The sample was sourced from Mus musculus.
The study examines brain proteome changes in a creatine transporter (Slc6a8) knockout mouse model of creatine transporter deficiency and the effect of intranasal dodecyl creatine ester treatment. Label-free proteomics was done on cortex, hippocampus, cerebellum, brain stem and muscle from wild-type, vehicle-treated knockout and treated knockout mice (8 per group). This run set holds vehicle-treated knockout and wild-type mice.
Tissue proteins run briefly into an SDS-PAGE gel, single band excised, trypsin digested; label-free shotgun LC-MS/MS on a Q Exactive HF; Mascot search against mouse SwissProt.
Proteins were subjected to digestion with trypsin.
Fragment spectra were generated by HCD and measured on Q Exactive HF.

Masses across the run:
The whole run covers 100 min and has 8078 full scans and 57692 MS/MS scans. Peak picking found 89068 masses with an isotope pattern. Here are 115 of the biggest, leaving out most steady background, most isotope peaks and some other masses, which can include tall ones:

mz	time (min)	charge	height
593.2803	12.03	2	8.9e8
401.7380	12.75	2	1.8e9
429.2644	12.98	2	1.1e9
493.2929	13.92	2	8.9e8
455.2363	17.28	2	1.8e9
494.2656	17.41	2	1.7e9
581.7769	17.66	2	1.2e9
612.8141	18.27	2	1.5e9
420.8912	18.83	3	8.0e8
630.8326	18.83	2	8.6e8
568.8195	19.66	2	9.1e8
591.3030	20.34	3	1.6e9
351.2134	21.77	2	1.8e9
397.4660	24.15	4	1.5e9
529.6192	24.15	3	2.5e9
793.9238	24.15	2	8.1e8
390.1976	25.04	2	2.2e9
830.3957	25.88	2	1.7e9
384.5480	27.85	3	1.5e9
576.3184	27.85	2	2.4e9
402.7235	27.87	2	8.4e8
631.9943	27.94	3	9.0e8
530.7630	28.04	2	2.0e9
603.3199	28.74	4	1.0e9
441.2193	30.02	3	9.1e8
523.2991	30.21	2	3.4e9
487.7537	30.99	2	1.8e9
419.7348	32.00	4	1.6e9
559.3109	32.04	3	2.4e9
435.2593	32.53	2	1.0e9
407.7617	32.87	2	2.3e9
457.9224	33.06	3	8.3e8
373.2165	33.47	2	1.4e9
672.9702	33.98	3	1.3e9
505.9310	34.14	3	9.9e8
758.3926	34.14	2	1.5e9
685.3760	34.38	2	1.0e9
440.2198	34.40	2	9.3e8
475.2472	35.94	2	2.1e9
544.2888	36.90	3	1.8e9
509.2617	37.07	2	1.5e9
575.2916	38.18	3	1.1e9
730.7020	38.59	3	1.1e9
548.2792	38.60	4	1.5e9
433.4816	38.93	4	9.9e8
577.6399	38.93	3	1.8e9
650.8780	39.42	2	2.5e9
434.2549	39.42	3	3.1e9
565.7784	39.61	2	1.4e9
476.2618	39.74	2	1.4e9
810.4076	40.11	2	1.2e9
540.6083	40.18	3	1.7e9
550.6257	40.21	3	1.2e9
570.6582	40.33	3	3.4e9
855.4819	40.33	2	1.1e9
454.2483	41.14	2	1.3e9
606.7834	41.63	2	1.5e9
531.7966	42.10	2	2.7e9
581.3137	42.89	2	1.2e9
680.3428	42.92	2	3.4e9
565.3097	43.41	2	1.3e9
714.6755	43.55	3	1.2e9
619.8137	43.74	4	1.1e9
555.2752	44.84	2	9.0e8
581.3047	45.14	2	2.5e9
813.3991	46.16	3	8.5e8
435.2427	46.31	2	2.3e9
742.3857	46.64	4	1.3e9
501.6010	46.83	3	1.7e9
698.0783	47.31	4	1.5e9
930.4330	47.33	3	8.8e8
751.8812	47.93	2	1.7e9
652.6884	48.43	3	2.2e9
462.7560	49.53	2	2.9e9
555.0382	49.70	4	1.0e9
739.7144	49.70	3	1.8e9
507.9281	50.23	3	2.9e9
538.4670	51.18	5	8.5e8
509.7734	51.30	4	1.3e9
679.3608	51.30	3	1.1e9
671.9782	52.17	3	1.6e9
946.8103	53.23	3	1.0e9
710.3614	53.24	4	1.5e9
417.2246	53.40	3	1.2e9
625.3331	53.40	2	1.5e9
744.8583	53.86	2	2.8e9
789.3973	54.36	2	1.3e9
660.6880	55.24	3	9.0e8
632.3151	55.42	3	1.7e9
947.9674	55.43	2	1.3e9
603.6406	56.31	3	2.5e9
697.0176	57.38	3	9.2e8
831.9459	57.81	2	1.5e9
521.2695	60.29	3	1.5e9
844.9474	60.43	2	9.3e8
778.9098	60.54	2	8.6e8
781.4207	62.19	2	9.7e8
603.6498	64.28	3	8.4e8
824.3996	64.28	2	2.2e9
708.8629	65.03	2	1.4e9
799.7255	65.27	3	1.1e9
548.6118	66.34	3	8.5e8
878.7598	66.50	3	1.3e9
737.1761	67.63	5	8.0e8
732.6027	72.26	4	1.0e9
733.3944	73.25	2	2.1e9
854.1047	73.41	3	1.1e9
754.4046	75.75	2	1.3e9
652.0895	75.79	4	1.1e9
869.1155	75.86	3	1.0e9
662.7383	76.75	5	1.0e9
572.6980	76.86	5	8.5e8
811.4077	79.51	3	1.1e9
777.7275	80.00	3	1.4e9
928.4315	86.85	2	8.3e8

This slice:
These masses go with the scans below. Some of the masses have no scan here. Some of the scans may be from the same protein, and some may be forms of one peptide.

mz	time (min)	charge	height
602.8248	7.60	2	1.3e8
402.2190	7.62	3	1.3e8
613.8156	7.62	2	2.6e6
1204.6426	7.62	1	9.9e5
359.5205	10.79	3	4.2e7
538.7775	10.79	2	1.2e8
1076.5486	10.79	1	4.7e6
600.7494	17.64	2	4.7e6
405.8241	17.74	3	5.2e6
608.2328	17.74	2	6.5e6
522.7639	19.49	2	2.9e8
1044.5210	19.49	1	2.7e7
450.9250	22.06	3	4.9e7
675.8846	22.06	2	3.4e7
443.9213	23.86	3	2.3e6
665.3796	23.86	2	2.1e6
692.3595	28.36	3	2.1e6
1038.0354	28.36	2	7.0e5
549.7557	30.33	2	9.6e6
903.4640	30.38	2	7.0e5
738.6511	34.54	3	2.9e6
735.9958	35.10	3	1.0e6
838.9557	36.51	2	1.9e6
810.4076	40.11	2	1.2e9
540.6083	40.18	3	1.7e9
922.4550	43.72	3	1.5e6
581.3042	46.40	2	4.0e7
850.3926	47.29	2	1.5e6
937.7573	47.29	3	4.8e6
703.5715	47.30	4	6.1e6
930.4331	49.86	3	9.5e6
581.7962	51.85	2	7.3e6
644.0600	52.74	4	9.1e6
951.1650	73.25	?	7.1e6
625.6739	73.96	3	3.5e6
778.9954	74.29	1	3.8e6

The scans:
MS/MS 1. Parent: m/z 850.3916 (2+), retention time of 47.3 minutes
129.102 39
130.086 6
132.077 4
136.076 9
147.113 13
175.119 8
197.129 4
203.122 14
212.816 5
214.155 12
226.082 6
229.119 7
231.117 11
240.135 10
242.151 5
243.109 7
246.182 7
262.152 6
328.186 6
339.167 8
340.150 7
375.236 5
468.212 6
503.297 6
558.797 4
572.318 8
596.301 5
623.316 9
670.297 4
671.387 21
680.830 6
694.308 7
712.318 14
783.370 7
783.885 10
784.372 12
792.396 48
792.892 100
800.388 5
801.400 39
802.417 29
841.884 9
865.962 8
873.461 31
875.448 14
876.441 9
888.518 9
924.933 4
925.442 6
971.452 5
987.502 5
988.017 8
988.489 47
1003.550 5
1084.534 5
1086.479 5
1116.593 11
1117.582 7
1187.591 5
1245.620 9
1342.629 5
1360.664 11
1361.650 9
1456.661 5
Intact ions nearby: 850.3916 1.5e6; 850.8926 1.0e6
Peak labels: 175.119 y1, 262.152 y2, 375.236 y3, 503.297 y4, 670.297 y5, 971.452 y8, 1086.479 y9, 242.151 b2, 800.388 b7, 572.318 y5-H3PO4, 671.387 y6-H3PO4, 802.417 y7-H3PO4, 873.461 y8-H3PO4, 988.489 y9-H3PO4, 1116.593 y10-H3PO4, 558.797 y10-H3PO4²⁺, 1245.620 y11-H3PO4, 623.316 y11-H3PO4²⁺, 1360.664 y12-H3PO4, 680.830 y12-H3PO4²⁺, 339.167 b3-H2O, 340.150 b3-NH3, 468.212 b4-H2O, 596.301 b5-H2O, 712.318 b6-NH3, 783.370 b7-NH3, 214.155 a2, 801.400 prec-H3PO4²⁺, 841.884 prec-NH3²⁺, 203.122 internal-MV-CO, 229.119 internal-LD, 231.117 internal-MV
Match: QLDEKDAMVS(ph)QLSR (confident, 99%)
Source protein: Myosin-4 (Myh4, Q5SX39)

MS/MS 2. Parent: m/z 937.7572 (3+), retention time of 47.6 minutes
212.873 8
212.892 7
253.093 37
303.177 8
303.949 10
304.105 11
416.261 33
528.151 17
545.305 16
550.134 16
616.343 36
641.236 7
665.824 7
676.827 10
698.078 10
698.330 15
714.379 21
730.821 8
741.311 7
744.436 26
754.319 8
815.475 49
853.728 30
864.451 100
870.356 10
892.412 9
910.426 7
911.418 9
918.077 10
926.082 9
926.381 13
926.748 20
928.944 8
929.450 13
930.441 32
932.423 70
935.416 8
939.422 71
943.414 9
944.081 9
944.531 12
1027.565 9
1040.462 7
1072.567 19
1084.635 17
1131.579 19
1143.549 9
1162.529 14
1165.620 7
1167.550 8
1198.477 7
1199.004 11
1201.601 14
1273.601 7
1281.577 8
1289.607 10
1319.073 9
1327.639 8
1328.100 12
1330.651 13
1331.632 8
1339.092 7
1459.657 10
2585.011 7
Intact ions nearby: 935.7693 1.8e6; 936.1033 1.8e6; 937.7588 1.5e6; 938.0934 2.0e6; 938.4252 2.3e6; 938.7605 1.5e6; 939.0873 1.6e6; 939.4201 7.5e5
Peak labels: 303.177 y2, 416.261 y3, 545.305 y4, 616.343 y5, 744.436 y6, 815.475 y7, 944.531 y8, 1072.567 y9, 1201.601 y10, 1330.651 y11, 665.824 y11²⁺, 853.728 y20³⁺, 253.093 b2, 528.151 b4, 641.236 b5, 754.319 b6, 910.426 b7, 741.311 b11²⁺, 870.356 b13²⁺, 1319.073 b21²⁺, 892.412 b7-H2O
Match: HDC(cam)DLLREQYEEEQEAKAELQR with a sodium ion in place of a proton (+21.982 Da); the site is not settled (probable, 90%)
Source protein: Myosin-4 (Myh4, Q5SX39) (or a close relative)

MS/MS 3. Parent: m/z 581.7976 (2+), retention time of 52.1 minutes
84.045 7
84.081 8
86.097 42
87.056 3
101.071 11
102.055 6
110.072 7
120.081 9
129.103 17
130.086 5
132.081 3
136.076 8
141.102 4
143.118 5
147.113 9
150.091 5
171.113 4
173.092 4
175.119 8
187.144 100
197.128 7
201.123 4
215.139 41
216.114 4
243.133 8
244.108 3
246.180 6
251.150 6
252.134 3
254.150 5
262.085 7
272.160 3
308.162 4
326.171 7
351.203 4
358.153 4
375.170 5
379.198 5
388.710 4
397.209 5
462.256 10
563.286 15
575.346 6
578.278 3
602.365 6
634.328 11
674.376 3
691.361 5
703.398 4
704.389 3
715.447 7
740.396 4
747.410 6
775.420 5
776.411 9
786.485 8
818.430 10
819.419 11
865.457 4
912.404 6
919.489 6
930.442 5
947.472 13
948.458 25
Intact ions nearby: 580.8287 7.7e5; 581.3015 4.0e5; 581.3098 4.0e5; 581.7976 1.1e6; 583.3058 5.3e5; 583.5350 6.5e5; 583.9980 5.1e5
Peak labels: 147.113 y1, 246.180 y2, 462.256 y4, 575.346 y5, 704.389 y6, 819.419 y7, 948.458 y8, 215.139 b2, 129.103 y1-H2O, 130.086 y1-NH3, 930.442 y8-H2O, 197.128 b2-H2O, 326.171 b3-H2O, 187.144 a2, 201.123 internal-LS, 243.133 internal-LE, 84.045 immonium E-H2O, 84.081 immonium K-NH3, 86.097 immonium L/I, 102.055 immonium E
Match: TLEDQ(deam)LSEVK (probable, 95%)
Source protein: Myosin-4 (Myh4, Q5SX39)

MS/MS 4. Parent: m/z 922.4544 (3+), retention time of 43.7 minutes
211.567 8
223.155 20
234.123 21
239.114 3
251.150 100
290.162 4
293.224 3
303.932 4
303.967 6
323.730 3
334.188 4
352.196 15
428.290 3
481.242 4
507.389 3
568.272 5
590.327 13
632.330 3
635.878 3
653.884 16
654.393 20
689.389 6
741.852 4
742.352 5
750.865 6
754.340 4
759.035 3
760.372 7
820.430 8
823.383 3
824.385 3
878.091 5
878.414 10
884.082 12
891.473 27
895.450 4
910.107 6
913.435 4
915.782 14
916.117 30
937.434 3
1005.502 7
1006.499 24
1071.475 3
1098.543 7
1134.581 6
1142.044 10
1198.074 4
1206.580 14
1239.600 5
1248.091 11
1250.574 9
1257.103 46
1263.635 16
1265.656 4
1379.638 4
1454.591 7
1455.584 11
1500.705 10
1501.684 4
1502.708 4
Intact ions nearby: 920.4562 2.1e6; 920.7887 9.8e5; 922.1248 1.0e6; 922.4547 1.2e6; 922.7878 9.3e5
Peak labels: 590.327 y5, 689.389 y6, 820.430 y7, 891.473 y8, 1006.499 y9, 1134.581 y10, 1263.635 y11, 632.330 y11²⁺, 1005.502 y17²⁺, 1098.543 y19²⁺, 1142.044 y20²⁺, 1206.580 y21²⁺, 1257.103 y22²⁺, 251.150 b2, 352.196 b3, 481.242 b4, 568.272 b5, 754.340 b7, 1500.705 b13, 750.865 b13²⁺, 1198.074 y21-NH3²⁺, 1248.091 y22-H2O²⁺, 334.188 b3-H2O, 741.852 b13-H2O²⁺, 742.352 b13-NH3²⁺, 223.155 a2, 915.782 prec-H2O³⁺, 916.117 prec-NH3³⁺, 239.114 internal-HT
Match: LHTESGEFSRQLDEKDAMVSQLSR isolated at M+2 (confident, 99%)
Source protein: Myosin-4 (Myh4, Q5SX39)

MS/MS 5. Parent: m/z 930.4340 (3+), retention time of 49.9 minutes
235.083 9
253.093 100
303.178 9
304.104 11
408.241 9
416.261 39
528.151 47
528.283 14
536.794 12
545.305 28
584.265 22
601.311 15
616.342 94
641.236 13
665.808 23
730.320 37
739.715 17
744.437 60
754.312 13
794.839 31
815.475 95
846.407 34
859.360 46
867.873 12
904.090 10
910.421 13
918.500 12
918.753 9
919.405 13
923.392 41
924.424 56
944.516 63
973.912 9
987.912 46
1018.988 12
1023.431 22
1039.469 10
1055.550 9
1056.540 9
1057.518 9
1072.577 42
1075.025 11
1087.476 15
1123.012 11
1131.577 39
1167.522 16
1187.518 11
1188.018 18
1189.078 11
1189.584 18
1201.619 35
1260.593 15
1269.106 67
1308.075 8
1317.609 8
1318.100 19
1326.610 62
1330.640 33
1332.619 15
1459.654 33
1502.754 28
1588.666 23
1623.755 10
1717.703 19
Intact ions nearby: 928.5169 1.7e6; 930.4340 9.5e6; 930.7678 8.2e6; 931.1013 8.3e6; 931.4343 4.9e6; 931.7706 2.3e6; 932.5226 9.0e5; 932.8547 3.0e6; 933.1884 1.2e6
Compared with scan 2, the neutral mass is about 21.97 Da lighter. The peaks in common include that scan's y3, y4, y5, y6, y7, y8, y9 and y10. Moved by the same mass, divided by the ion's charge: scan 2's b11²⁺ to 730.320, b13²⁺ to 859.360, y20³⁺ to 846.407.
Peak labels: 303.178 y2, 416.261 y3, 545.305 y4, 616.342 y5, 744.437 y6, 815.475 y7, 408.241 y7²⁺, 944.516 y8, 1072.577 y9, 536.794 y9²⁺, 1201.619 y10, 601.311 y10²⁺, 1075.025 y17²⁺, 1131.577 y18²⁺, 1189.078 y19²⁺, 1269.106 y20²⁺, 846.407 y20³⁺, 1326.610 y21²⁺, 253.093 b2, 528.151 b4, 641.236 b5, 754.312 b6, 910.421 b7, 1039.469 b8, 1167.522 b9, 584.265 b9²⁺, 730.320 b11²⁺, 1588.666 b12, 794.839 b12²⁺, 1717.703 b13, 859.360 b13²⁺, 923.392 b14²⁺, 987.912 b15²⁺, 1023.431 b16²⁺, 1087.476 b17²⁺, 1187.518 b19²⁺, 528.283 y4-NH3, 1055.550 y9-NH3, 1260.593 y20-NH3²⁺, 1317.609 y21-H2O²⁺, 1318.100 y21-NH3²⁺, 235.083 b2-H2O, 924.424 prec-H2O³⁺, 1188.018 b19²⁺ iso1, 1189.584 y19²⁺ iso1
Match: HDC(cam)DLLREQYEEEQEAKAELQR (confident, 99%)
Source protein: Myosin-4 (Myh4, Q5SX39) (or a close relative)

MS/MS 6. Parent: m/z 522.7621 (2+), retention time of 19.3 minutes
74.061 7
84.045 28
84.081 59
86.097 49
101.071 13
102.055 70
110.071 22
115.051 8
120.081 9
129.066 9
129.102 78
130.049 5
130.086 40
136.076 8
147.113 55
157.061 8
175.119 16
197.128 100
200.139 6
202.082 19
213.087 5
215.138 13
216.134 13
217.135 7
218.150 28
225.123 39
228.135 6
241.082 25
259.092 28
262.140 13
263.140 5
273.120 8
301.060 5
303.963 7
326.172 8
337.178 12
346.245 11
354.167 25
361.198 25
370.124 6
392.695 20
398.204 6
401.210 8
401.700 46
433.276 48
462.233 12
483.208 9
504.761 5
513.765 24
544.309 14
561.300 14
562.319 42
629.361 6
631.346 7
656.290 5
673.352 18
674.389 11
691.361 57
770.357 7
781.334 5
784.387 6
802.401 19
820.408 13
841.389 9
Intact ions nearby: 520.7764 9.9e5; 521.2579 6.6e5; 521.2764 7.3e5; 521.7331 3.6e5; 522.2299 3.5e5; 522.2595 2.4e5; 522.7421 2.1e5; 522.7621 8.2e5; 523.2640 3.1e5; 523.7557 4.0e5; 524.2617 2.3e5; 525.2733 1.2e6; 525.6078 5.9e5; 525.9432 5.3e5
Peak labels: 147.113 y1, 218.150 y2, 346.245 y3, 433.276 y4, 562.319 y5, 691.361 y6, 820.408 y7, 225.123 b2, 354.167 b3, 483.208 b4, 129.102 y1-H2O, 130.086 y1-NH3, 200.139 y2-H2O, 544.309 y5-H2O, 673.352 y6-H2O, 337.178 y6-H2O²⁺, 802.401 y7-H2O, 401.700 y7-H2O²⁺, 84.045 a1, 197.128 a2, 326.172 a3, 216.134 internal-SK, 241.082 internal-EE-H2O, 259.092 internal-EE, 84.081 immonium K-NH3, 86.097 immonium L/I, 101.071 immonium Q, 102.055 immonium E
Match: (pyro)-QLEEESKAK (confident, 99%)
Source protein: Myosin-4 (Myh4, Q5SX39) (or a close relative)

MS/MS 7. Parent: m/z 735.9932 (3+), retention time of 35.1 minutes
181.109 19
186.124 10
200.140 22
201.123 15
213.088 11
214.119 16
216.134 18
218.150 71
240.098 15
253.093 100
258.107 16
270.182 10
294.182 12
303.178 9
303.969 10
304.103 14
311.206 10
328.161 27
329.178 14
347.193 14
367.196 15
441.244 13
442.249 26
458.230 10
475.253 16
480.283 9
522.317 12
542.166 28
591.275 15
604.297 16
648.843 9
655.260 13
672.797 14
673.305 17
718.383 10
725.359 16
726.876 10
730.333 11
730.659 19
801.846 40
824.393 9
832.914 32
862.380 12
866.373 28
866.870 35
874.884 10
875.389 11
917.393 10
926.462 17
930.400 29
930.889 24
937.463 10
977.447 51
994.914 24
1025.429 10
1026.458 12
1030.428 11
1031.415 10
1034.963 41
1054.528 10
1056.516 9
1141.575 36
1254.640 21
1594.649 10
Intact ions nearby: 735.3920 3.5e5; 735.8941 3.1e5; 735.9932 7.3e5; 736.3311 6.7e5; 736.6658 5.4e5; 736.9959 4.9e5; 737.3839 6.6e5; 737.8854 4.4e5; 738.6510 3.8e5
Peak labels: no assignments
Match: no confident match

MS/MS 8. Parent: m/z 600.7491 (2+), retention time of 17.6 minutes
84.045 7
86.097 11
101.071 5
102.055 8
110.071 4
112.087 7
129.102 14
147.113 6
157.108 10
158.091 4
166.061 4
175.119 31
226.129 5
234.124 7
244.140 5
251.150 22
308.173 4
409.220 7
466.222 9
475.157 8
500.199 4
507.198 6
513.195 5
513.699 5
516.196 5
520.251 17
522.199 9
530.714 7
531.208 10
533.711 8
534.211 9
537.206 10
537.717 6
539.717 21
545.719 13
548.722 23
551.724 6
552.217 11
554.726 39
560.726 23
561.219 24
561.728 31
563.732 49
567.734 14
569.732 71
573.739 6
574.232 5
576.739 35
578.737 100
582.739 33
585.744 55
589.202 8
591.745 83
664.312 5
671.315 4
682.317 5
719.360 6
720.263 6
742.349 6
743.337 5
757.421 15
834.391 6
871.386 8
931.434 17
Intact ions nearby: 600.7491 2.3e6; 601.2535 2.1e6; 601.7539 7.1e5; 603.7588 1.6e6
Peak labels: 175.119 y1, 409.220 y3, 720.263 y6, 251.150 b2, 513.699 b9²⁺, 157.108 y1-H2O, 158.091 y1-NH3, 244.140 y2-H2O, 591.745 prec-H2O²⁺, 84.045 immonium E-H2O, 86.097 immonium L/I, 102.055 immonium E, 110.071 immonium H, 112.087 immonium R-NH3
Match: LHTESGEFSR with a calcium ion in place of two protons (+37.947 Da) (unlocalised) (unlikely, 25%)
Source protein: Myosin-4 (Myh4, Q5SX39), if the peptide is right

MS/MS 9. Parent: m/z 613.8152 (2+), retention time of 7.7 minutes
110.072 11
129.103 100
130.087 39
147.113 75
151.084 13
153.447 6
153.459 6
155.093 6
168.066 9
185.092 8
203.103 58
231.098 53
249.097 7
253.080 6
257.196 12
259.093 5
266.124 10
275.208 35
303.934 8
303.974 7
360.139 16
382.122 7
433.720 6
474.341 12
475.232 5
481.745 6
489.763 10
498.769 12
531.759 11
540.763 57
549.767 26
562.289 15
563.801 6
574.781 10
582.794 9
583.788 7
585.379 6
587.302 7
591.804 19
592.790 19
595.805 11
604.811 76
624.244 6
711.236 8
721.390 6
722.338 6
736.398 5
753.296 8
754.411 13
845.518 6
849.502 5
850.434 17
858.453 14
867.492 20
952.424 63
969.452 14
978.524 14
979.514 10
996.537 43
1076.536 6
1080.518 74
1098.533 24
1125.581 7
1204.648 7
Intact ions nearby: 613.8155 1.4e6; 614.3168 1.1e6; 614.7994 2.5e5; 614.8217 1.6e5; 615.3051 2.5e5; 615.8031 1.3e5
Peak labels: 147.113 y1, 275.208 y2, 474.341 y4, 754.411 y6, 867.492 y7, 996.537 y8, 498.769 y8²⁺, 1125.581 y9, 231.098 b2, 360.139 b3, 624.244 b5, 753.296 b6, 952.424 b8, 1080.518 b9, 540.763 b9²⁺, 129.103 y1-H2O, 130.087 y1-NH3, 257.196 y2-H2O, 585.379 y5-H2O, 736.398 y6-H2O, 978.524 y8-H2O, 979.514 y8-NH3, 489.763 y8-H2O²⁺, 531.759 b9-H2O²⁺, 203.103 a2, 604.811 prec-H2O²⁺, 259.093 internal-EE
Match: TEELEEAKKK, carrying a sodium ion in place of a proton (+21.982 Da) at an undetermined site (probable, 90%)
Source protein: Myosin-4 (Myh4, Q5SX39) (or a close relative)

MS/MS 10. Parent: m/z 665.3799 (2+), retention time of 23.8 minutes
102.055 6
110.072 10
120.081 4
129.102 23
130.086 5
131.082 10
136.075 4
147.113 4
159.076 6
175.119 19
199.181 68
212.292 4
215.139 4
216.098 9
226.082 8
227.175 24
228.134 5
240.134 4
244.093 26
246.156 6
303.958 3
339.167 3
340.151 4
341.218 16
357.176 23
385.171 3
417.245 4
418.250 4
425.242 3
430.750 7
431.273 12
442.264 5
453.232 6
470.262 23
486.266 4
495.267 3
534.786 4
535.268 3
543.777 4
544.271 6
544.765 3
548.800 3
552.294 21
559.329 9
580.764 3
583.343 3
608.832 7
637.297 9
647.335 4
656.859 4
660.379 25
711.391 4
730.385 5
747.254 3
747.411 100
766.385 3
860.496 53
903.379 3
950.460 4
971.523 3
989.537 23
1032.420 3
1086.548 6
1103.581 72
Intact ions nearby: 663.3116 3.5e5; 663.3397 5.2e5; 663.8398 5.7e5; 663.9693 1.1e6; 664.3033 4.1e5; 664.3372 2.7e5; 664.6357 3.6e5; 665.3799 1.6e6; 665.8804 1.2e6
Peak labels: 175.119 y1, 246.156 y2, 431.273 y3, 559.329 y4, 660.379 y5, 747.411 y6, 860.496 y7, 430.750 y7²⁺, 989.537 y8, 495.267 y8²⁺, 1103.581 y9, 552.294 y9²⁺, 608.832 y10²⁺, 227.175 b2, 341.218 b3, 470.262 b4, 583.343 b5, 730.385 y6-NH3, 971.523 y8-H2O, 486.266 y8-H2O²⁺, 1086.548 y9-NH3, 543.777 y9-NH3²⁺, 453.232 b4-NH3, 199.181 a2, 442.264 a4, 656.859 prec-NH3²⁺, 216.098 internal-NE-CO, 226.082 internal-NE-H2O, 228.134 internal-IN, 244.093 internal-NE, 339.167 internal-INE-H2O, 357.176 internal-INE, 102.055 immonium E
Match: LINELSTQK(cam)AR (probable, 90%)
Source protein: Myosin-4 (Myh4, Q5SX39)

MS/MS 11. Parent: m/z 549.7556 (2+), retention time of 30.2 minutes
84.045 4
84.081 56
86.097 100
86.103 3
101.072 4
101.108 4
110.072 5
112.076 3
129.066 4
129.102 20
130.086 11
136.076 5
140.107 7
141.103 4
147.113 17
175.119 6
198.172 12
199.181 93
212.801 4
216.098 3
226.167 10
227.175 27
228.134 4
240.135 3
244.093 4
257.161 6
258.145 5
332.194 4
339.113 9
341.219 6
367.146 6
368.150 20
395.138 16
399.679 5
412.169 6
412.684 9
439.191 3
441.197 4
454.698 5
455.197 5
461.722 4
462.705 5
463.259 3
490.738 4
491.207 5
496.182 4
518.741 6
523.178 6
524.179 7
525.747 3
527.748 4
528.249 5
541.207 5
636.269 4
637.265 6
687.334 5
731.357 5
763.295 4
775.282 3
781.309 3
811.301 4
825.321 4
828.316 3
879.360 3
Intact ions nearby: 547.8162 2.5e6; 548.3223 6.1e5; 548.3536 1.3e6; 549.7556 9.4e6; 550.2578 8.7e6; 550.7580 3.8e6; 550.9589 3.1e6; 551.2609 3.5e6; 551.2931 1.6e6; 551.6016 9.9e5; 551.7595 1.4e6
Peak labels: 147.113 y1, 463.259 y4, 227.175 b2, 341.219 b3, 523.178 b4, 636.269 b5, 129.102 y1-H2O, 130.086 y1-NH3, 257.161 y2-H2O, 258.145 y2-NH3, 199.181 a2, 228.134 internal-IN, 84.045 immonium Q-NH3, 84.081 immonium K-NH3, 86.097 immonium L/I, 101.072 immonium Q, 101.108 immonium K
Match: LINELSTQK, carrying an iron(III) ion in place of three protons (+52.911 Da) at an undetermined site (probable, 90%)
Source protein: Myosin-4 (Myh4, Q5SX39)

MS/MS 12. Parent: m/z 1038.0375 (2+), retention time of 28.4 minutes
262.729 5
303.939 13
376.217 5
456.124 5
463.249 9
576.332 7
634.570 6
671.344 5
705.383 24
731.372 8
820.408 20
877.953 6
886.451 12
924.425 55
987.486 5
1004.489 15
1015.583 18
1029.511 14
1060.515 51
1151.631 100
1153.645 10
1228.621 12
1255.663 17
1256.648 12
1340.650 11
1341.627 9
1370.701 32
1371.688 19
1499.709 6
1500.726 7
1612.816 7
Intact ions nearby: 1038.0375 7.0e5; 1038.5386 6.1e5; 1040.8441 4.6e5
Relative to scan 11, this peptide measures about 976.56 Da heavier. Recurring here: that scan's y4. Shifted by that mass: that scan's b4 to 1499.709 (b12 here), b5 to 1612.816 (b13 here).
Peak labels: 376.217 y3, 463.249 y4, 576.332 y5, 705.383 y6, 820.408 y7, 1029.511 b8, 1255.663 b10, 1370.701 b11, 1499.709 b12, 1612.816 b13
Match: TKEEEQQRLIN(deam)ELSTQK (probable, 90%)
Source protein: Myosin-4 (Myh4, Q5SX39)

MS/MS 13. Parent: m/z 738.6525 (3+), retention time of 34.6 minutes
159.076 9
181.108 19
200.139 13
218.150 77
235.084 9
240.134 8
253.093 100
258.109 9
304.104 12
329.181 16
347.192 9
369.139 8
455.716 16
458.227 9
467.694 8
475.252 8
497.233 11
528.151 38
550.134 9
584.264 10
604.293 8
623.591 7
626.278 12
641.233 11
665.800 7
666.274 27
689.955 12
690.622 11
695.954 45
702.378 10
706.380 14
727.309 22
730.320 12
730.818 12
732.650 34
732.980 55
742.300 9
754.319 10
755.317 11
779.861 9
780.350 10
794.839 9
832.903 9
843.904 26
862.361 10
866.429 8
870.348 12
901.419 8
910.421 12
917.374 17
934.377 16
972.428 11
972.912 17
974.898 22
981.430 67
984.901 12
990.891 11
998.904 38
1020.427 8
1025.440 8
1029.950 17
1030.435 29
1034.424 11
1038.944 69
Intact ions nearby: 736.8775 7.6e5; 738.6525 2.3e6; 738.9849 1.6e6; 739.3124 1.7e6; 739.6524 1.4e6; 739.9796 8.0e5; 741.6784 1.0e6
Compared with scan 2, the neutral mass is about 597.31 Da lighter. Recurring here: scan 2's b2, b4, b5, b6, b7 and b13²⁺. Moved by the same mass: that scan's y9 to 475.252 (y4 here).
Peak labels: 218.150 y2, 347.192 y3, 475.252 y4, 626.278 y5, 755.317 y6, 730.818 y11²⁺, 843.904 y13²⁺, 901.419 y14²⁺, 981.430 y15²⁺, 1038.944 y16²⁺, 253.093 b2, 528.151 b4, 641.233 b5, 754.319 b6, 910.421 b7, 455.716 b7²⁺, 584.264 b9²⁺, 665.800 b10²⁺, 730.320 b11²⁺, 794.839 b12²⁺, 870.348 b13²⁺, 934.377 b14²⁺, 998.904 b15²⁺, 1034.424 b16²⁺, 200.139 y2-H2O, 329.181 y3-H2O, 458.227 y4-NH3, 972.428 y15-H2O²⁺, 972.912 y15-NH3²⁺, 1029.950 y16-H2O²⁺, 1030.435 y16-NH3²⁺, 235.084 b2-H2O, 732.650 prec-H2O³⁺, 732.980 prec-NH3³⁺, 258.109 internal-EQ
Match: HDC(cam)DLLREQYEEEQEAK plus a sodium ion in place of a proton (+21.982 Da), site not determined (probable, 90%)
Source protein: Myosin-4 (Myh4, Q5SX39) (or a close relative)

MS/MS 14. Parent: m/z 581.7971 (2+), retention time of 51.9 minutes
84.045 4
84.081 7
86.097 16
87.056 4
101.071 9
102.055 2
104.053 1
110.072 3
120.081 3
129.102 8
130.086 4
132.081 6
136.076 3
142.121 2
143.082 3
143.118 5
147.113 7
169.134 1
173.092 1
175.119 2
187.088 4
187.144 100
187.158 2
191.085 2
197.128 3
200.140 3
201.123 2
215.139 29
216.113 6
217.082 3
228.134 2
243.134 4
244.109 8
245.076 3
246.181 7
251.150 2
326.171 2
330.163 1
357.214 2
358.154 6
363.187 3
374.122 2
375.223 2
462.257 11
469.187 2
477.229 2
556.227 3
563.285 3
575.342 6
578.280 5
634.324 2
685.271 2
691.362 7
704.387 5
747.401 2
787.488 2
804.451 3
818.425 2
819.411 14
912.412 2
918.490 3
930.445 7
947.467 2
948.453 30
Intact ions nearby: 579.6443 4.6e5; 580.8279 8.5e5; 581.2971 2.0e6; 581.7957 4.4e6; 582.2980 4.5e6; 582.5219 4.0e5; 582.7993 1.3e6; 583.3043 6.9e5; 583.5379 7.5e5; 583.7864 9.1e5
Same precursor as scan 3 and at about the same time. The peaks in common include that scan's b2, y1, y2, y4, y5, y6, y7 and y8.
Peak labels: 147.113 y1, 246.181 y2, 375.223 y3, 462.257 y4, 575.342 y5, 704.387 y6, 819.411 y7, 948.453 y8, 215.139 b2, 129.102 y1-H2O, 130.086 y1-NH3, 357.214 y3-H2O, 930.445 y8-H2O, 197.128 b2-H2O, 326.171 b3-H2O, 187.144 a2, 201.123 internal-LS, 217.082 internal-SE, 243.134 internal-LE, 245.076 internal-ED, 374.122 internal-EDQ(deam), 84.045 immonium E-H2O, 84.081 immonium K-NH3, 86.097 immonium L/I, 102.055 immonium E
Match: TLEDQ(deam)LSEVK (confident, 99%)
Source protein: Myosin-4 (Myh4, Q5SX39)

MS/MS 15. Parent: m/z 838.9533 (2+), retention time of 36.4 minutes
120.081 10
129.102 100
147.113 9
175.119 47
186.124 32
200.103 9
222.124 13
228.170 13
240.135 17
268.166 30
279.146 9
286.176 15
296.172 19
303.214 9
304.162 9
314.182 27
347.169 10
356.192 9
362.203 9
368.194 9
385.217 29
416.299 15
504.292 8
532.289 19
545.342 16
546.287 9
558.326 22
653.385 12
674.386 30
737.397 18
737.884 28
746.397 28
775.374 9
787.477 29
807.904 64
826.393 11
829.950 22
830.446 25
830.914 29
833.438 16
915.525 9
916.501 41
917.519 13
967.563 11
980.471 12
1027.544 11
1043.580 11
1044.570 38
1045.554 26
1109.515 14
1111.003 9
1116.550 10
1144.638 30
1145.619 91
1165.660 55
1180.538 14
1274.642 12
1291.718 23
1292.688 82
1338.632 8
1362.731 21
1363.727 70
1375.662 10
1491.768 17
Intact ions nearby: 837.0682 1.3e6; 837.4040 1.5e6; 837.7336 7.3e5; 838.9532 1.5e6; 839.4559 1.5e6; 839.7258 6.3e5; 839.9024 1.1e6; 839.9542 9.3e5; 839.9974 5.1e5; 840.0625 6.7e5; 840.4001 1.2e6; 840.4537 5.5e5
Peak labels: 175.119 y1, 303.214 y2, 416.299 y3, 545.342 y4, 674.386 y5, 787.477 y6, 1044.570 y8, 1145.619 y9, 1292.688 y10, 1363.727 y11, 1491.768 y12, 746.397 y12²⁺, 186.124 b2, 314.182 b3, 385.217 b4, 532.289 b5, 1027.544 y8-NH3, 737.397 y12-H2O²⁺, 737.884 y12-NH3²⁺, 296.172 b3-H2O, 368.194 b4-NH3, 504.292 a5, 829.950 prec-H2O²⁺, 830.446 prec-NH3²⁺, 200.103 internal-QA, 347.169 internal-QAF, 120.081 immonium F
Match: GKQAFTQQ(deam)IEELKR (likely, 65%); alternatively GKQAFTQ(deam)QIEELKR (unlikely, 35%)
Source protein: Myosin-4 (Myh4, Q5SX39) (or a close relative)

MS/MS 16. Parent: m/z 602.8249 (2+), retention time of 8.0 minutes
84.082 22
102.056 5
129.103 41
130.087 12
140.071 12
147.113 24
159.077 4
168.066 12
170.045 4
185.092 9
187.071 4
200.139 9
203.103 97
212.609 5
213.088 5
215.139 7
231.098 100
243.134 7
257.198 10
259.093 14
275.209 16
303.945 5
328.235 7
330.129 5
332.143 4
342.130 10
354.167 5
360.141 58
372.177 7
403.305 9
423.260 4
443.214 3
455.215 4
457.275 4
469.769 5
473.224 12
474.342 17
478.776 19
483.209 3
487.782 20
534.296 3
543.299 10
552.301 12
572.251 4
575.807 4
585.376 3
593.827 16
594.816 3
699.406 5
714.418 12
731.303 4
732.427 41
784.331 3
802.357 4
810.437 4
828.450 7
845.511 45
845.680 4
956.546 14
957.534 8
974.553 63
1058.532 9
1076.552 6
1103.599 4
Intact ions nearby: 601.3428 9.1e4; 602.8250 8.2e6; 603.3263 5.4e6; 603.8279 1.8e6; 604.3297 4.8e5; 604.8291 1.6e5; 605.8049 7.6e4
Relative to scan 9, this peptide measures about 21.98 Da lighter. Recurring here: scan 9's b2, b3, y1, y2 and y4. Moved by the same mass: that scan's b6 to 731.303, b9 to 1058.532, y6 to 732.427, y7 to 845.511, y8 to 974.553.
Peak labels: 147.113 y1, 275.209 y2, 403.305 y3, 474.342 y4, 732.427 y6, 845.511 y7, 423.260 y7²⁺, 974.553 y8, 487.782 y8²⁺, 1103.599 y9, 552.301 y9²⁺, 231.098 b2, 360.141 b3, 473.224 b4, 731.303 b6, 802.357 b7, 1058.532 b9, 129.103 y1-H2O, 130.087 y1-NH3, 257.198 y2-H2O, 585.376 y5-H2O, 714.418 y6-H2O, 956.546 y8-H2O, 957.534 y8-NH3, 478.776 y8-H2O²⁺, 543.299 y9-H2O²⁺, 213.088 b2-H2O, 342.130 b3-H2O, 455.215 b4-H2O, 784.331 b7-H2O, 203.103 a2, 332.143 a3, 593.827 prec-H2O²⁺, 200.139 internal-AK, 215.139 internal-EL-CO, 243.134 internal-EL, 259.093 internal-EE, 328.235 internal-AKK, 330.129 internal-EEA, 354.167 internal-EEL-H2O, 372.177 internal-EEL, 443.214 internal-LEEA, 457.275 internal-EAKK, 84.082 immonium K-NH3, 102.056 immonium E
Match: TEELEEAKKK (confident, 99%)
Source protein: Myosin-4 (Myh4, Q5SX39) (or a close relative)

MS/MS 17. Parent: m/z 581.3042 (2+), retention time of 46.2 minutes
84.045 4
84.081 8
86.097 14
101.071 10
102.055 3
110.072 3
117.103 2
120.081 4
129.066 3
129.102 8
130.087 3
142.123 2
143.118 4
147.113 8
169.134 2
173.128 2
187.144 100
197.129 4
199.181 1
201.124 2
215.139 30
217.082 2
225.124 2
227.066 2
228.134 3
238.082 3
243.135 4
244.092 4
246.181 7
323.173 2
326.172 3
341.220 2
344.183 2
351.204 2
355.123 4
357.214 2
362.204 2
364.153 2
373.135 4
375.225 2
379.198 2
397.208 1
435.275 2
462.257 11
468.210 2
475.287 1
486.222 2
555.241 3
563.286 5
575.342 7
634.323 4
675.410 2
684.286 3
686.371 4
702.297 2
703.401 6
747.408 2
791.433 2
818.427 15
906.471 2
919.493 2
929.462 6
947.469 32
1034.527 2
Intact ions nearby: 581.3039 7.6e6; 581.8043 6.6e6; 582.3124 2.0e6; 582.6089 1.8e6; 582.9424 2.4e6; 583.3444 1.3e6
Relative to scan 14, the neutral mass is about 0.99 Da lighter. The peaks in common include scan 14's b2, y1, y2, y3, y4 and y5. Moved by the same mass: that scan's y6 to 703.401, y7 to 818.427, y8 to 947.469.
Peak labels: 147.113 y1, 246.181 y2, 375.225 y3, 462.257 y4, 575.342 y5, 703.401 y6, 818.427 y7, 947.469 y8, 215.139 b2, 344.183 b3, 129.102 y1-H2O, 130.087 y1-NH3, 357.214 y3-H2O, 686.371 y6-NH3, 929.462 y8-H2O, 197.129 b2-H2O, 326.172 b3-H2O, 187.144 a2, 173.128 internal-LS-CO, 201.124 internal-LS, 217.082 internal-SE, 225.124 internal-LE-H2O, 243.135 internal-LE, 244.092 internal-DQ, 355.123 internal-EDQ-H2O, 373.135 internal-EDQ, 486.222 internal-LEDQ, 84.045 immonium E-H2O, 84.081 immonium K-NH3, 86.097 immonium L/I, 101.071 immonium Q, 102.055 immonium E
Match: TLEDQLSEVK (confident, 99%)
Source protein: Myosin-4 (Myh4, Q5SX39)

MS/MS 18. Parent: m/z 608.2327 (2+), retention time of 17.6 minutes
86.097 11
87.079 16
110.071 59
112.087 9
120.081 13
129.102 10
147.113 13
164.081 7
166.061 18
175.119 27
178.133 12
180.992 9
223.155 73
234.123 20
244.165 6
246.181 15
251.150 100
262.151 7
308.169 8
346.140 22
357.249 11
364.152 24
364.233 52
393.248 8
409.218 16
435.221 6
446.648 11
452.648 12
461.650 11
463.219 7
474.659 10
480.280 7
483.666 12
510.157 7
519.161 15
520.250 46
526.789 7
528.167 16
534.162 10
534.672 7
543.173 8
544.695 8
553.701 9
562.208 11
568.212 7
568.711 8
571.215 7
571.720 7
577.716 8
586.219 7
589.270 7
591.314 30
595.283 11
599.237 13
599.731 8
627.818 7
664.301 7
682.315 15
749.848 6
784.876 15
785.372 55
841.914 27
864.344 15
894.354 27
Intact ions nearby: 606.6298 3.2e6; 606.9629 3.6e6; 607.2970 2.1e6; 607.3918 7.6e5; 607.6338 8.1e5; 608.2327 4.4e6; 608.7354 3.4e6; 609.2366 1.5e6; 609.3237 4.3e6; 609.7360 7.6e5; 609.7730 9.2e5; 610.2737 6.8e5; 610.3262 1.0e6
Peak labels: 175.119 y1, 262.151 y2, 409.218 y3, 595.283 y5, 682.315 y6, 251.150 b2, 520.250 y4-H2O, 664.301 y6-H2O, 543.173 y9-NH3²⁺, 223.155 a2, 346.140 internal-EFS-H2O, 364.152 internal-EFS, 86.097 immonium L/I, 110.071 immonium H, 112.087 immonium R-NH3, 120.081 immonium F
Match: LHTESGEFSR, carrying an iron(III) ion in place of three protons (+52.911 Da) at an undetermined site (probable, 90%)
Source protein: Myosin-4 (Myh4, Q5SX39)

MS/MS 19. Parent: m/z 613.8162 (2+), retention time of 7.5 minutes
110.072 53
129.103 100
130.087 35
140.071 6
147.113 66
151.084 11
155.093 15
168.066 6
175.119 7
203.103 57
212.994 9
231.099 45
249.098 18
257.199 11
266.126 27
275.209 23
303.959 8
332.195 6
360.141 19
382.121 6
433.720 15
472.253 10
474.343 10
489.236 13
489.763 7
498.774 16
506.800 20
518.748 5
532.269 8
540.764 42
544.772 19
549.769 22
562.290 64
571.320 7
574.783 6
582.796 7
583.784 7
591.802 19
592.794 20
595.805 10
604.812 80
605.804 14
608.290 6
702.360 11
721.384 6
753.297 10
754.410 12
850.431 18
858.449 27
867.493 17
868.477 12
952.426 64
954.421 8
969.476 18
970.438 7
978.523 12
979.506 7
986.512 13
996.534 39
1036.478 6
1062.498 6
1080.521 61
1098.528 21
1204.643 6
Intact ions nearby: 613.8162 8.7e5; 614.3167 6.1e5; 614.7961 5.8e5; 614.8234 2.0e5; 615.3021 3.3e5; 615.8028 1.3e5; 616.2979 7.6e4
The same precursor as scan 9 and at about the same time. A modification may sit on another residue here, which would move the fragments between the two sites. Shared peaks include that scan's b9²⁺, y1, y2, y4, y6, y7, y8 and y8²⁺.
Peak labels: 147.113 y1, 275.209 y2, 474.343 y4, 754.410 y6, 867.493 y7, 996.534 y8, 498.774 y8²⁺, 231.099 b2, 360.141 b3, 753.297 b6, 952.426 b8, 1080.521 b9, 540.764 b9²⁺, 129.103 y1-H2O, 130.087 y1-NH3, 257.199 y2-H2O, 978.523 y8-H2O, 979.506 y8-NH3, 489.763 y8-H2O²⁺, 203.103 a2, 604.812 prec-H2O²⁺
Match: TEELEEAKKK plus a sodium ion in place of a proton (+21.982 Da), site not determined (probable, 90%)
Source protein: Myosin-4 (Myh4, Q5SX39) (or a close relative)

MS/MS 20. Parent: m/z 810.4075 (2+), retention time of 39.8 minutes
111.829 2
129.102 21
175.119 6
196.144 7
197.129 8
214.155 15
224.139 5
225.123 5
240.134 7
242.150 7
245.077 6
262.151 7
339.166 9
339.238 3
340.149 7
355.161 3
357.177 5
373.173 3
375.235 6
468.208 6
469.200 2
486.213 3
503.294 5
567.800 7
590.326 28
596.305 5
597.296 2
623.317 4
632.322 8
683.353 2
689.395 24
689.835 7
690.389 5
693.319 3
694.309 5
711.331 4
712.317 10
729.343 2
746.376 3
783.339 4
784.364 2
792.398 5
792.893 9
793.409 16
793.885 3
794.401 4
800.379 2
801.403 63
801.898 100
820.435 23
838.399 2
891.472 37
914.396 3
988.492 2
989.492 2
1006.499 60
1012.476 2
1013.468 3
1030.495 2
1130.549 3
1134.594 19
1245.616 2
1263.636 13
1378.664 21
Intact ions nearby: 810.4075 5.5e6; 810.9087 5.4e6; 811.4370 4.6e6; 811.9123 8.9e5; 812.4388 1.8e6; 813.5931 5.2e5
Compared with scan 1, the neutral mass is about 79.97 Da lighter. The peaks in common include that scan's b2, b7, y1, y2, y3 and y4. Moved by the same mass: scan 1's y5 to 590.326, y8 to 891.472, y9 to 1006.499.
Peak labels: 175.119 y1, 262.151 y2, 375.235 y3, 503.294 y4, 590.326 y5, 689.395 y6, 820.435 y7, 891.472 y8, 1006.499 y9, 1134.594 y10, 567.800 y10²⁺, 1263.636 y11, 632.322 y11²⁺, 1378.664 y12, 689.835 y12²⁺, 746.376 y13²⁺, 242.150 b2, 357.177 b3, 729.343 b6, 800.379 b7, 1030.495 b9, 988.492 y9-H2O, 1245.616 y11-H2O, 623.317 y11-H2O²⁺, 224.139 b2-H2O, 225.123 b2-NH3, 339.166 b3-H2O, 340.149 b3-NH3, 468.208 b4-H2O, 596.305 b5-H2O, 711.331 b6-H2O, 712.317 b6-NH3, 914.396 b8-NH3, 1012.476 b9-H2O, 1013.468 b9-NH3, 214.155 a2, 801.403 prec-H2O²⁺, 801.898 prec-NH3²⁺, 245.077 internal-DE, 355.161 internal-DEK-H2O, 373.173 internal-DEK
Match: QLDEKDAMVSQLSR (confident, 99%)
Source protein: Myosin-4 (Myh4, Q5SX39)

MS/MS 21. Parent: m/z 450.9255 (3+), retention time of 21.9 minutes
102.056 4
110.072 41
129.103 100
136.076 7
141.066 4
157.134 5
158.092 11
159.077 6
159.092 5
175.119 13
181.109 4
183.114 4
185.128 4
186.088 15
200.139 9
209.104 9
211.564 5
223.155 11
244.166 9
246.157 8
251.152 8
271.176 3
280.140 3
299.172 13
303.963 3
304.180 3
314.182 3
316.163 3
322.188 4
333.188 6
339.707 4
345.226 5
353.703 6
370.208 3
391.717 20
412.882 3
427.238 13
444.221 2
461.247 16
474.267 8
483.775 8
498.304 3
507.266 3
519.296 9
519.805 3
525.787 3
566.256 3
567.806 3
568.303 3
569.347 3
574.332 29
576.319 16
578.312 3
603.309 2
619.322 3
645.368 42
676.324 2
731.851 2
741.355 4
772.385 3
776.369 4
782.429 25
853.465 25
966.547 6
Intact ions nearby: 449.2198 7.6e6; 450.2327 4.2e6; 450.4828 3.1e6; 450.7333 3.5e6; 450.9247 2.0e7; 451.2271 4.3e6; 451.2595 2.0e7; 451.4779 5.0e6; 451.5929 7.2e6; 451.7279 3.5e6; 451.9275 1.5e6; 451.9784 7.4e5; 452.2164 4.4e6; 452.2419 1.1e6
Peak labels: 175.119 y1, 246.157 y2, 333.188 y3, 461.247 y4, 574.332 y5, 645.368 y6, 782.429 y7, 391.717 y7²⁺, 853.465 y8, 427.238 y8²⁺, 966.547 y9, 483.775 y9²⁺, 519.296 y10²⁺, 576.319 y11²⁺, 200.139 b2, 314.182 b3, 498.304 b5, 569.347 b6, 353.703 b7²⁺, 158.092 y1-NH3, 316.163 y3-NH3, 444.221 y4-NH3, 567.806 y11-NH3²⁺, 183.114 b2-NH3, 141.066 internal-SA-H2O, 157.134 internal-AL-CO, 159.077 internal-SA, 181.109 internal-AH-CO, 185.128 internal-AL, 186.088 internal-NA, 209.104 internal-AH, 280.140 internal-AHA, 299.172 internal-NAL, 322.188 internal-LAH, 370.208 internal-NALA, 110.072 immonium H, 568.303 y11-NH3²⁺ iso1
Match: AKNALAHALQSAR (confident, 99%)
Source protein: Myosin-4 (Myh4, Q5SX39) (or a close relative)

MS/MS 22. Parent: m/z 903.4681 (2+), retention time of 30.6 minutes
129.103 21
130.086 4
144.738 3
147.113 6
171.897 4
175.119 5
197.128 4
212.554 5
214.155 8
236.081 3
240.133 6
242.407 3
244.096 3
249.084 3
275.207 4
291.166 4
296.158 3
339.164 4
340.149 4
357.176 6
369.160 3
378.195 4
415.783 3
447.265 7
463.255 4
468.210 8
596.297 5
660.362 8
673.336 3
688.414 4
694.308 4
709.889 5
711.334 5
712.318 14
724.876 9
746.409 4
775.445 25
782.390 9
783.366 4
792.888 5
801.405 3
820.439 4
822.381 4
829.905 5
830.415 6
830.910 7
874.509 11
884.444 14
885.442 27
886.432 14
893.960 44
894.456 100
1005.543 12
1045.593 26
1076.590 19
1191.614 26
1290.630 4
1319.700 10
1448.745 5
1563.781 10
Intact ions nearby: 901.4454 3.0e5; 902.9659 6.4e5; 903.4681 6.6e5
Peak labels: 147.113 y1, 447.265 y4, 688.414 y6, 775.445 y7, 874.509 y8, 1005.543 y9, 1076.590 y10, 1191.614 y11, 1319.700 y12, 660.362 y12²⁺, 1448.745 y13, 724.876 y13²⁺, 1563.781 y14, 782.390 y14²⁺, 357.176 b3, 801.405 b14²⁺, 829.905 b15²⁺, 129.103 y1-H2O, 130.086 y1-NH3, 830.415 y15-NH3²⁺, 339.164 b3-H2O, 340.149 b3-NH3, 468.210 b4-H2O, 596.297 b5-H2O, 711.334 b6-H2O, 712.318 b6-NH3, 783.366 b7-NH3, 792.888 b14-NH3²⁺, 214.155 a2, 893.960 prec-H2O²⁺, 894.456 prec-NH3²⁺, 830.910 y15-NH3²⁺ iso1
Match: QLDEKDAMVSQLSRGK isolated at M+1 (confident, 98%)
Source protein: Myosin-4 (Myh4, Q5SX39)

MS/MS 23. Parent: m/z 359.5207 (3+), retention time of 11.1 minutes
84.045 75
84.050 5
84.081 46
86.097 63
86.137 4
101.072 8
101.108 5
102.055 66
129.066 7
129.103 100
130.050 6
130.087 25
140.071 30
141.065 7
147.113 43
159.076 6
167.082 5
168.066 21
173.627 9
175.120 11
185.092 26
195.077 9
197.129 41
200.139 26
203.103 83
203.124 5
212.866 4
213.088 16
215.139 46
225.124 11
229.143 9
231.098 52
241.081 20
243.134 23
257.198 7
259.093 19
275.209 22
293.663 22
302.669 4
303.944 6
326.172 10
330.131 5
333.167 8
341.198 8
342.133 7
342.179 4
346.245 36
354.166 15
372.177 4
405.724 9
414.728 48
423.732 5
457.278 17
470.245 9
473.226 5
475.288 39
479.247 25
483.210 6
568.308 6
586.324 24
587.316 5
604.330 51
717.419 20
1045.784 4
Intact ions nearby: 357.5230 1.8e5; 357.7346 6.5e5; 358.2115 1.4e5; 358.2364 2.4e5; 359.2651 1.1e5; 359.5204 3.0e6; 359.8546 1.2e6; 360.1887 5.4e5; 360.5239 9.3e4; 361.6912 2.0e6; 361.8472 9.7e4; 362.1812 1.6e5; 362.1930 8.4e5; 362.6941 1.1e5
Against scan 16, the neutral mass is about 128.09 Da lighter. Recurring here: scan 16's b2, b4, y1 and y2. Shifted by that mass, divided by the ion's charge: that scan's y4 to 346.245 (y3 here), y6 to 604.330 (y5 here), y7 to 717.419 (y6 here), y8²⁺ to 423.732 (y7²⁺ here).
Peak labels: 147.113 y1, 275.209 y2, 346.245 y3, 173.627 y3²⁺, 475.288 y4, 604.330 y5, 302.669 y5²⁺, 717.419 y6, 423.732 y7²⁺, 231.098 b2, 473.226 b4, 129.103 y1-H2O, 130.087 y1-NH3, 257.198 y2-H2O, 457.278 y4-H2O, 229.143 y4-H2O²⁺, 586.324 y5-H2O, 293.663 y5-H2O²⁺, 414.728 y7-H2O²⁺, 479.247 y8-H2O²⁺, 213.088 b2-H2O, 342.133 b3-H2O, 203.103 a2, 200.139 internal-AK, 215.139 internal-EL-CO, 225.124 internal-EL-H2O, 241.081 internal-EE-H2O, 243.134 internal-EL, 259.093 internal-EE, 330.131 internal-EEA, 354.166 internal-EEL-H2O, 372.177 internal-EEL, 84.045 immonium E-H2O, 84.081 immonium K-NH3, 86.097 immonium L/I, 101.108 immonium K, 102.055 immonium E
Match: TEELEEAKK (confident, 99%)
Source protein: Myosin-4 (Myh4, Q5SX39) (or a close relative)

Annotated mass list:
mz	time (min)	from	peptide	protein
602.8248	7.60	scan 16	TEELEEAKKK	Myh4 (or a close relative)
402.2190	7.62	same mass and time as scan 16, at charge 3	TEELEEAKKK	Myh4 (or a close relative)
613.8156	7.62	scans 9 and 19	TEELEEAKKK with a sodium ion in place of a proton (+21.982 Da); the site is not settled	Myh4 (or a close relative)
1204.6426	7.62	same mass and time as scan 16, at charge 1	TEELEEAKKK	Myh4 (or a close relative)
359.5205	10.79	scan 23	TEELEEAKK	Myh4 (or a close relative)
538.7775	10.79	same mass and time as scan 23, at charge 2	TEELEEAKK	Myh4 (or a close relative)
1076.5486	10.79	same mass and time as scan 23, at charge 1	TEELEEAKK	Myh4 (or a close relative)
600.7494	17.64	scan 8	LHTESGEFSR with a calcium ion in place of two protons (+37.947 Da); the site is not settled (only a guess)	Myh4, if the peptide is right
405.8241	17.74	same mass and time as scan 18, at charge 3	LHTESGEFSR with an iron(III) ion in place of three protons (+52.911 Da) (unlocalised)	Myh4
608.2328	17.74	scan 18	LHTESGEFSR, carrying an iron(III) ion in place of three protons (+52.911 Da) at an undetermined site	Myh4
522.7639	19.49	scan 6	(pyro)-QLEEESKAK	Myh4 (or a close relative)
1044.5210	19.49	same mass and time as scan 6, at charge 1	(pyro)-QLEEESKAK	Myh4 (or a close relative)
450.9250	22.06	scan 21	AKNALAHALQSAR	Myh4 (or a close relative)
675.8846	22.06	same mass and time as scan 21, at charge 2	AKNALAHALQSAR	Myh4 (or a close relative)
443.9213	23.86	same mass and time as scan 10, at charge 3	LINELSTQK(cam)AR	Myh4
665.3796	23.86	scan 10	LINELSTQK(cam)AR	Myh4
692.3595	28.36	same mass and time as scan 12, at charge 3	TKEEEQQRLIN(deam)ELSTQK	Myh4
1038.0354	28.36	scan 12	TKEEEQQRLIN(deam)ELSTQK	Myh4
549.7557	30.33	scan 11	LINELSTQK and an iron(III) ion in place of three protons (+52.911 Da), position not fixed by the fragments	Myh4
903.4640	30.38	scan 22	QLDEKDAMVSQLSRGK isolated at M+1	Myh4
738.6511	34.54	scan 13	HDC(cam)DLLREQYEEEQEAK with a sodium ion in place of a proton (+21.982 Da) (unlocalised)	Myh4 (or a close relative)
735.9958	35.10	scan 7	unknown	-
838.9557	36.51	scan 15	GKQAFTQQ(deam)IEELKR (site uncertain)	Myh4 (or a close relative)
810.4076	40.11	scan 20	QLDEKDAMVSQLSR	Myh4
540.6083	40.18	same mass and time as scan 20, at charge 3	QLDEKDAMVSQLSR	Myh4
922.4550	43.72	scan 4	LHTESGEFSRQLDEKDAMVSQLSR isolated at M+2	Myh4
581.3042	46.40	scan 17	TLEDQLSEVK	Myh4
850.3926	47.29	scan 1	QLDEKDAMVS(ph)QLSR	Myh4
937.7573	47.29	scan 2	HDC(cam)DLLREQYEEEQEAKAELQR and a sodium ion in place of a proton (+21.982 Da), position not fixed by the fragments	Myh4 (or a close relative)
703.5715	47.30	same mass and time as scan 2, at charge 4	HDC(cam)DLLREQYEEEQEAKAELQR and a sodium ion in place of a proton (+21.982 Da), position not fixed by the fragments	Myh4 (or a close relative)
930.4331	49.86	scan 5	HDC(cam)DLLREQYEEEQEAKAELQR	Myh4 (or a close relative)
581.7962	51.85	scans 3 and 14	TLEDQ(deam)LSEVK	Myh4
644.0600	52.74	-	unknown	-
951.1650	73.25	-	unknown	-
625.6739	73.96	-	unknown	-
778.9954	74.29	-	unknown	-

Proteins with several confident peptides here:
- Scans 1, 2, 3, 4, 5, 6, 9, 10, 11, 12, 13, 14, 15, 16, 17, 18, 19, 20, 21, 22 and 23: 15 peptides of Myosin-4 (Myh4, Q5SX39). These scans cover residues 1255-1363 and 1387-1396 of its 1939 residues. 7 of the peptides could also come from a close relative. Scan 8 may belong here too.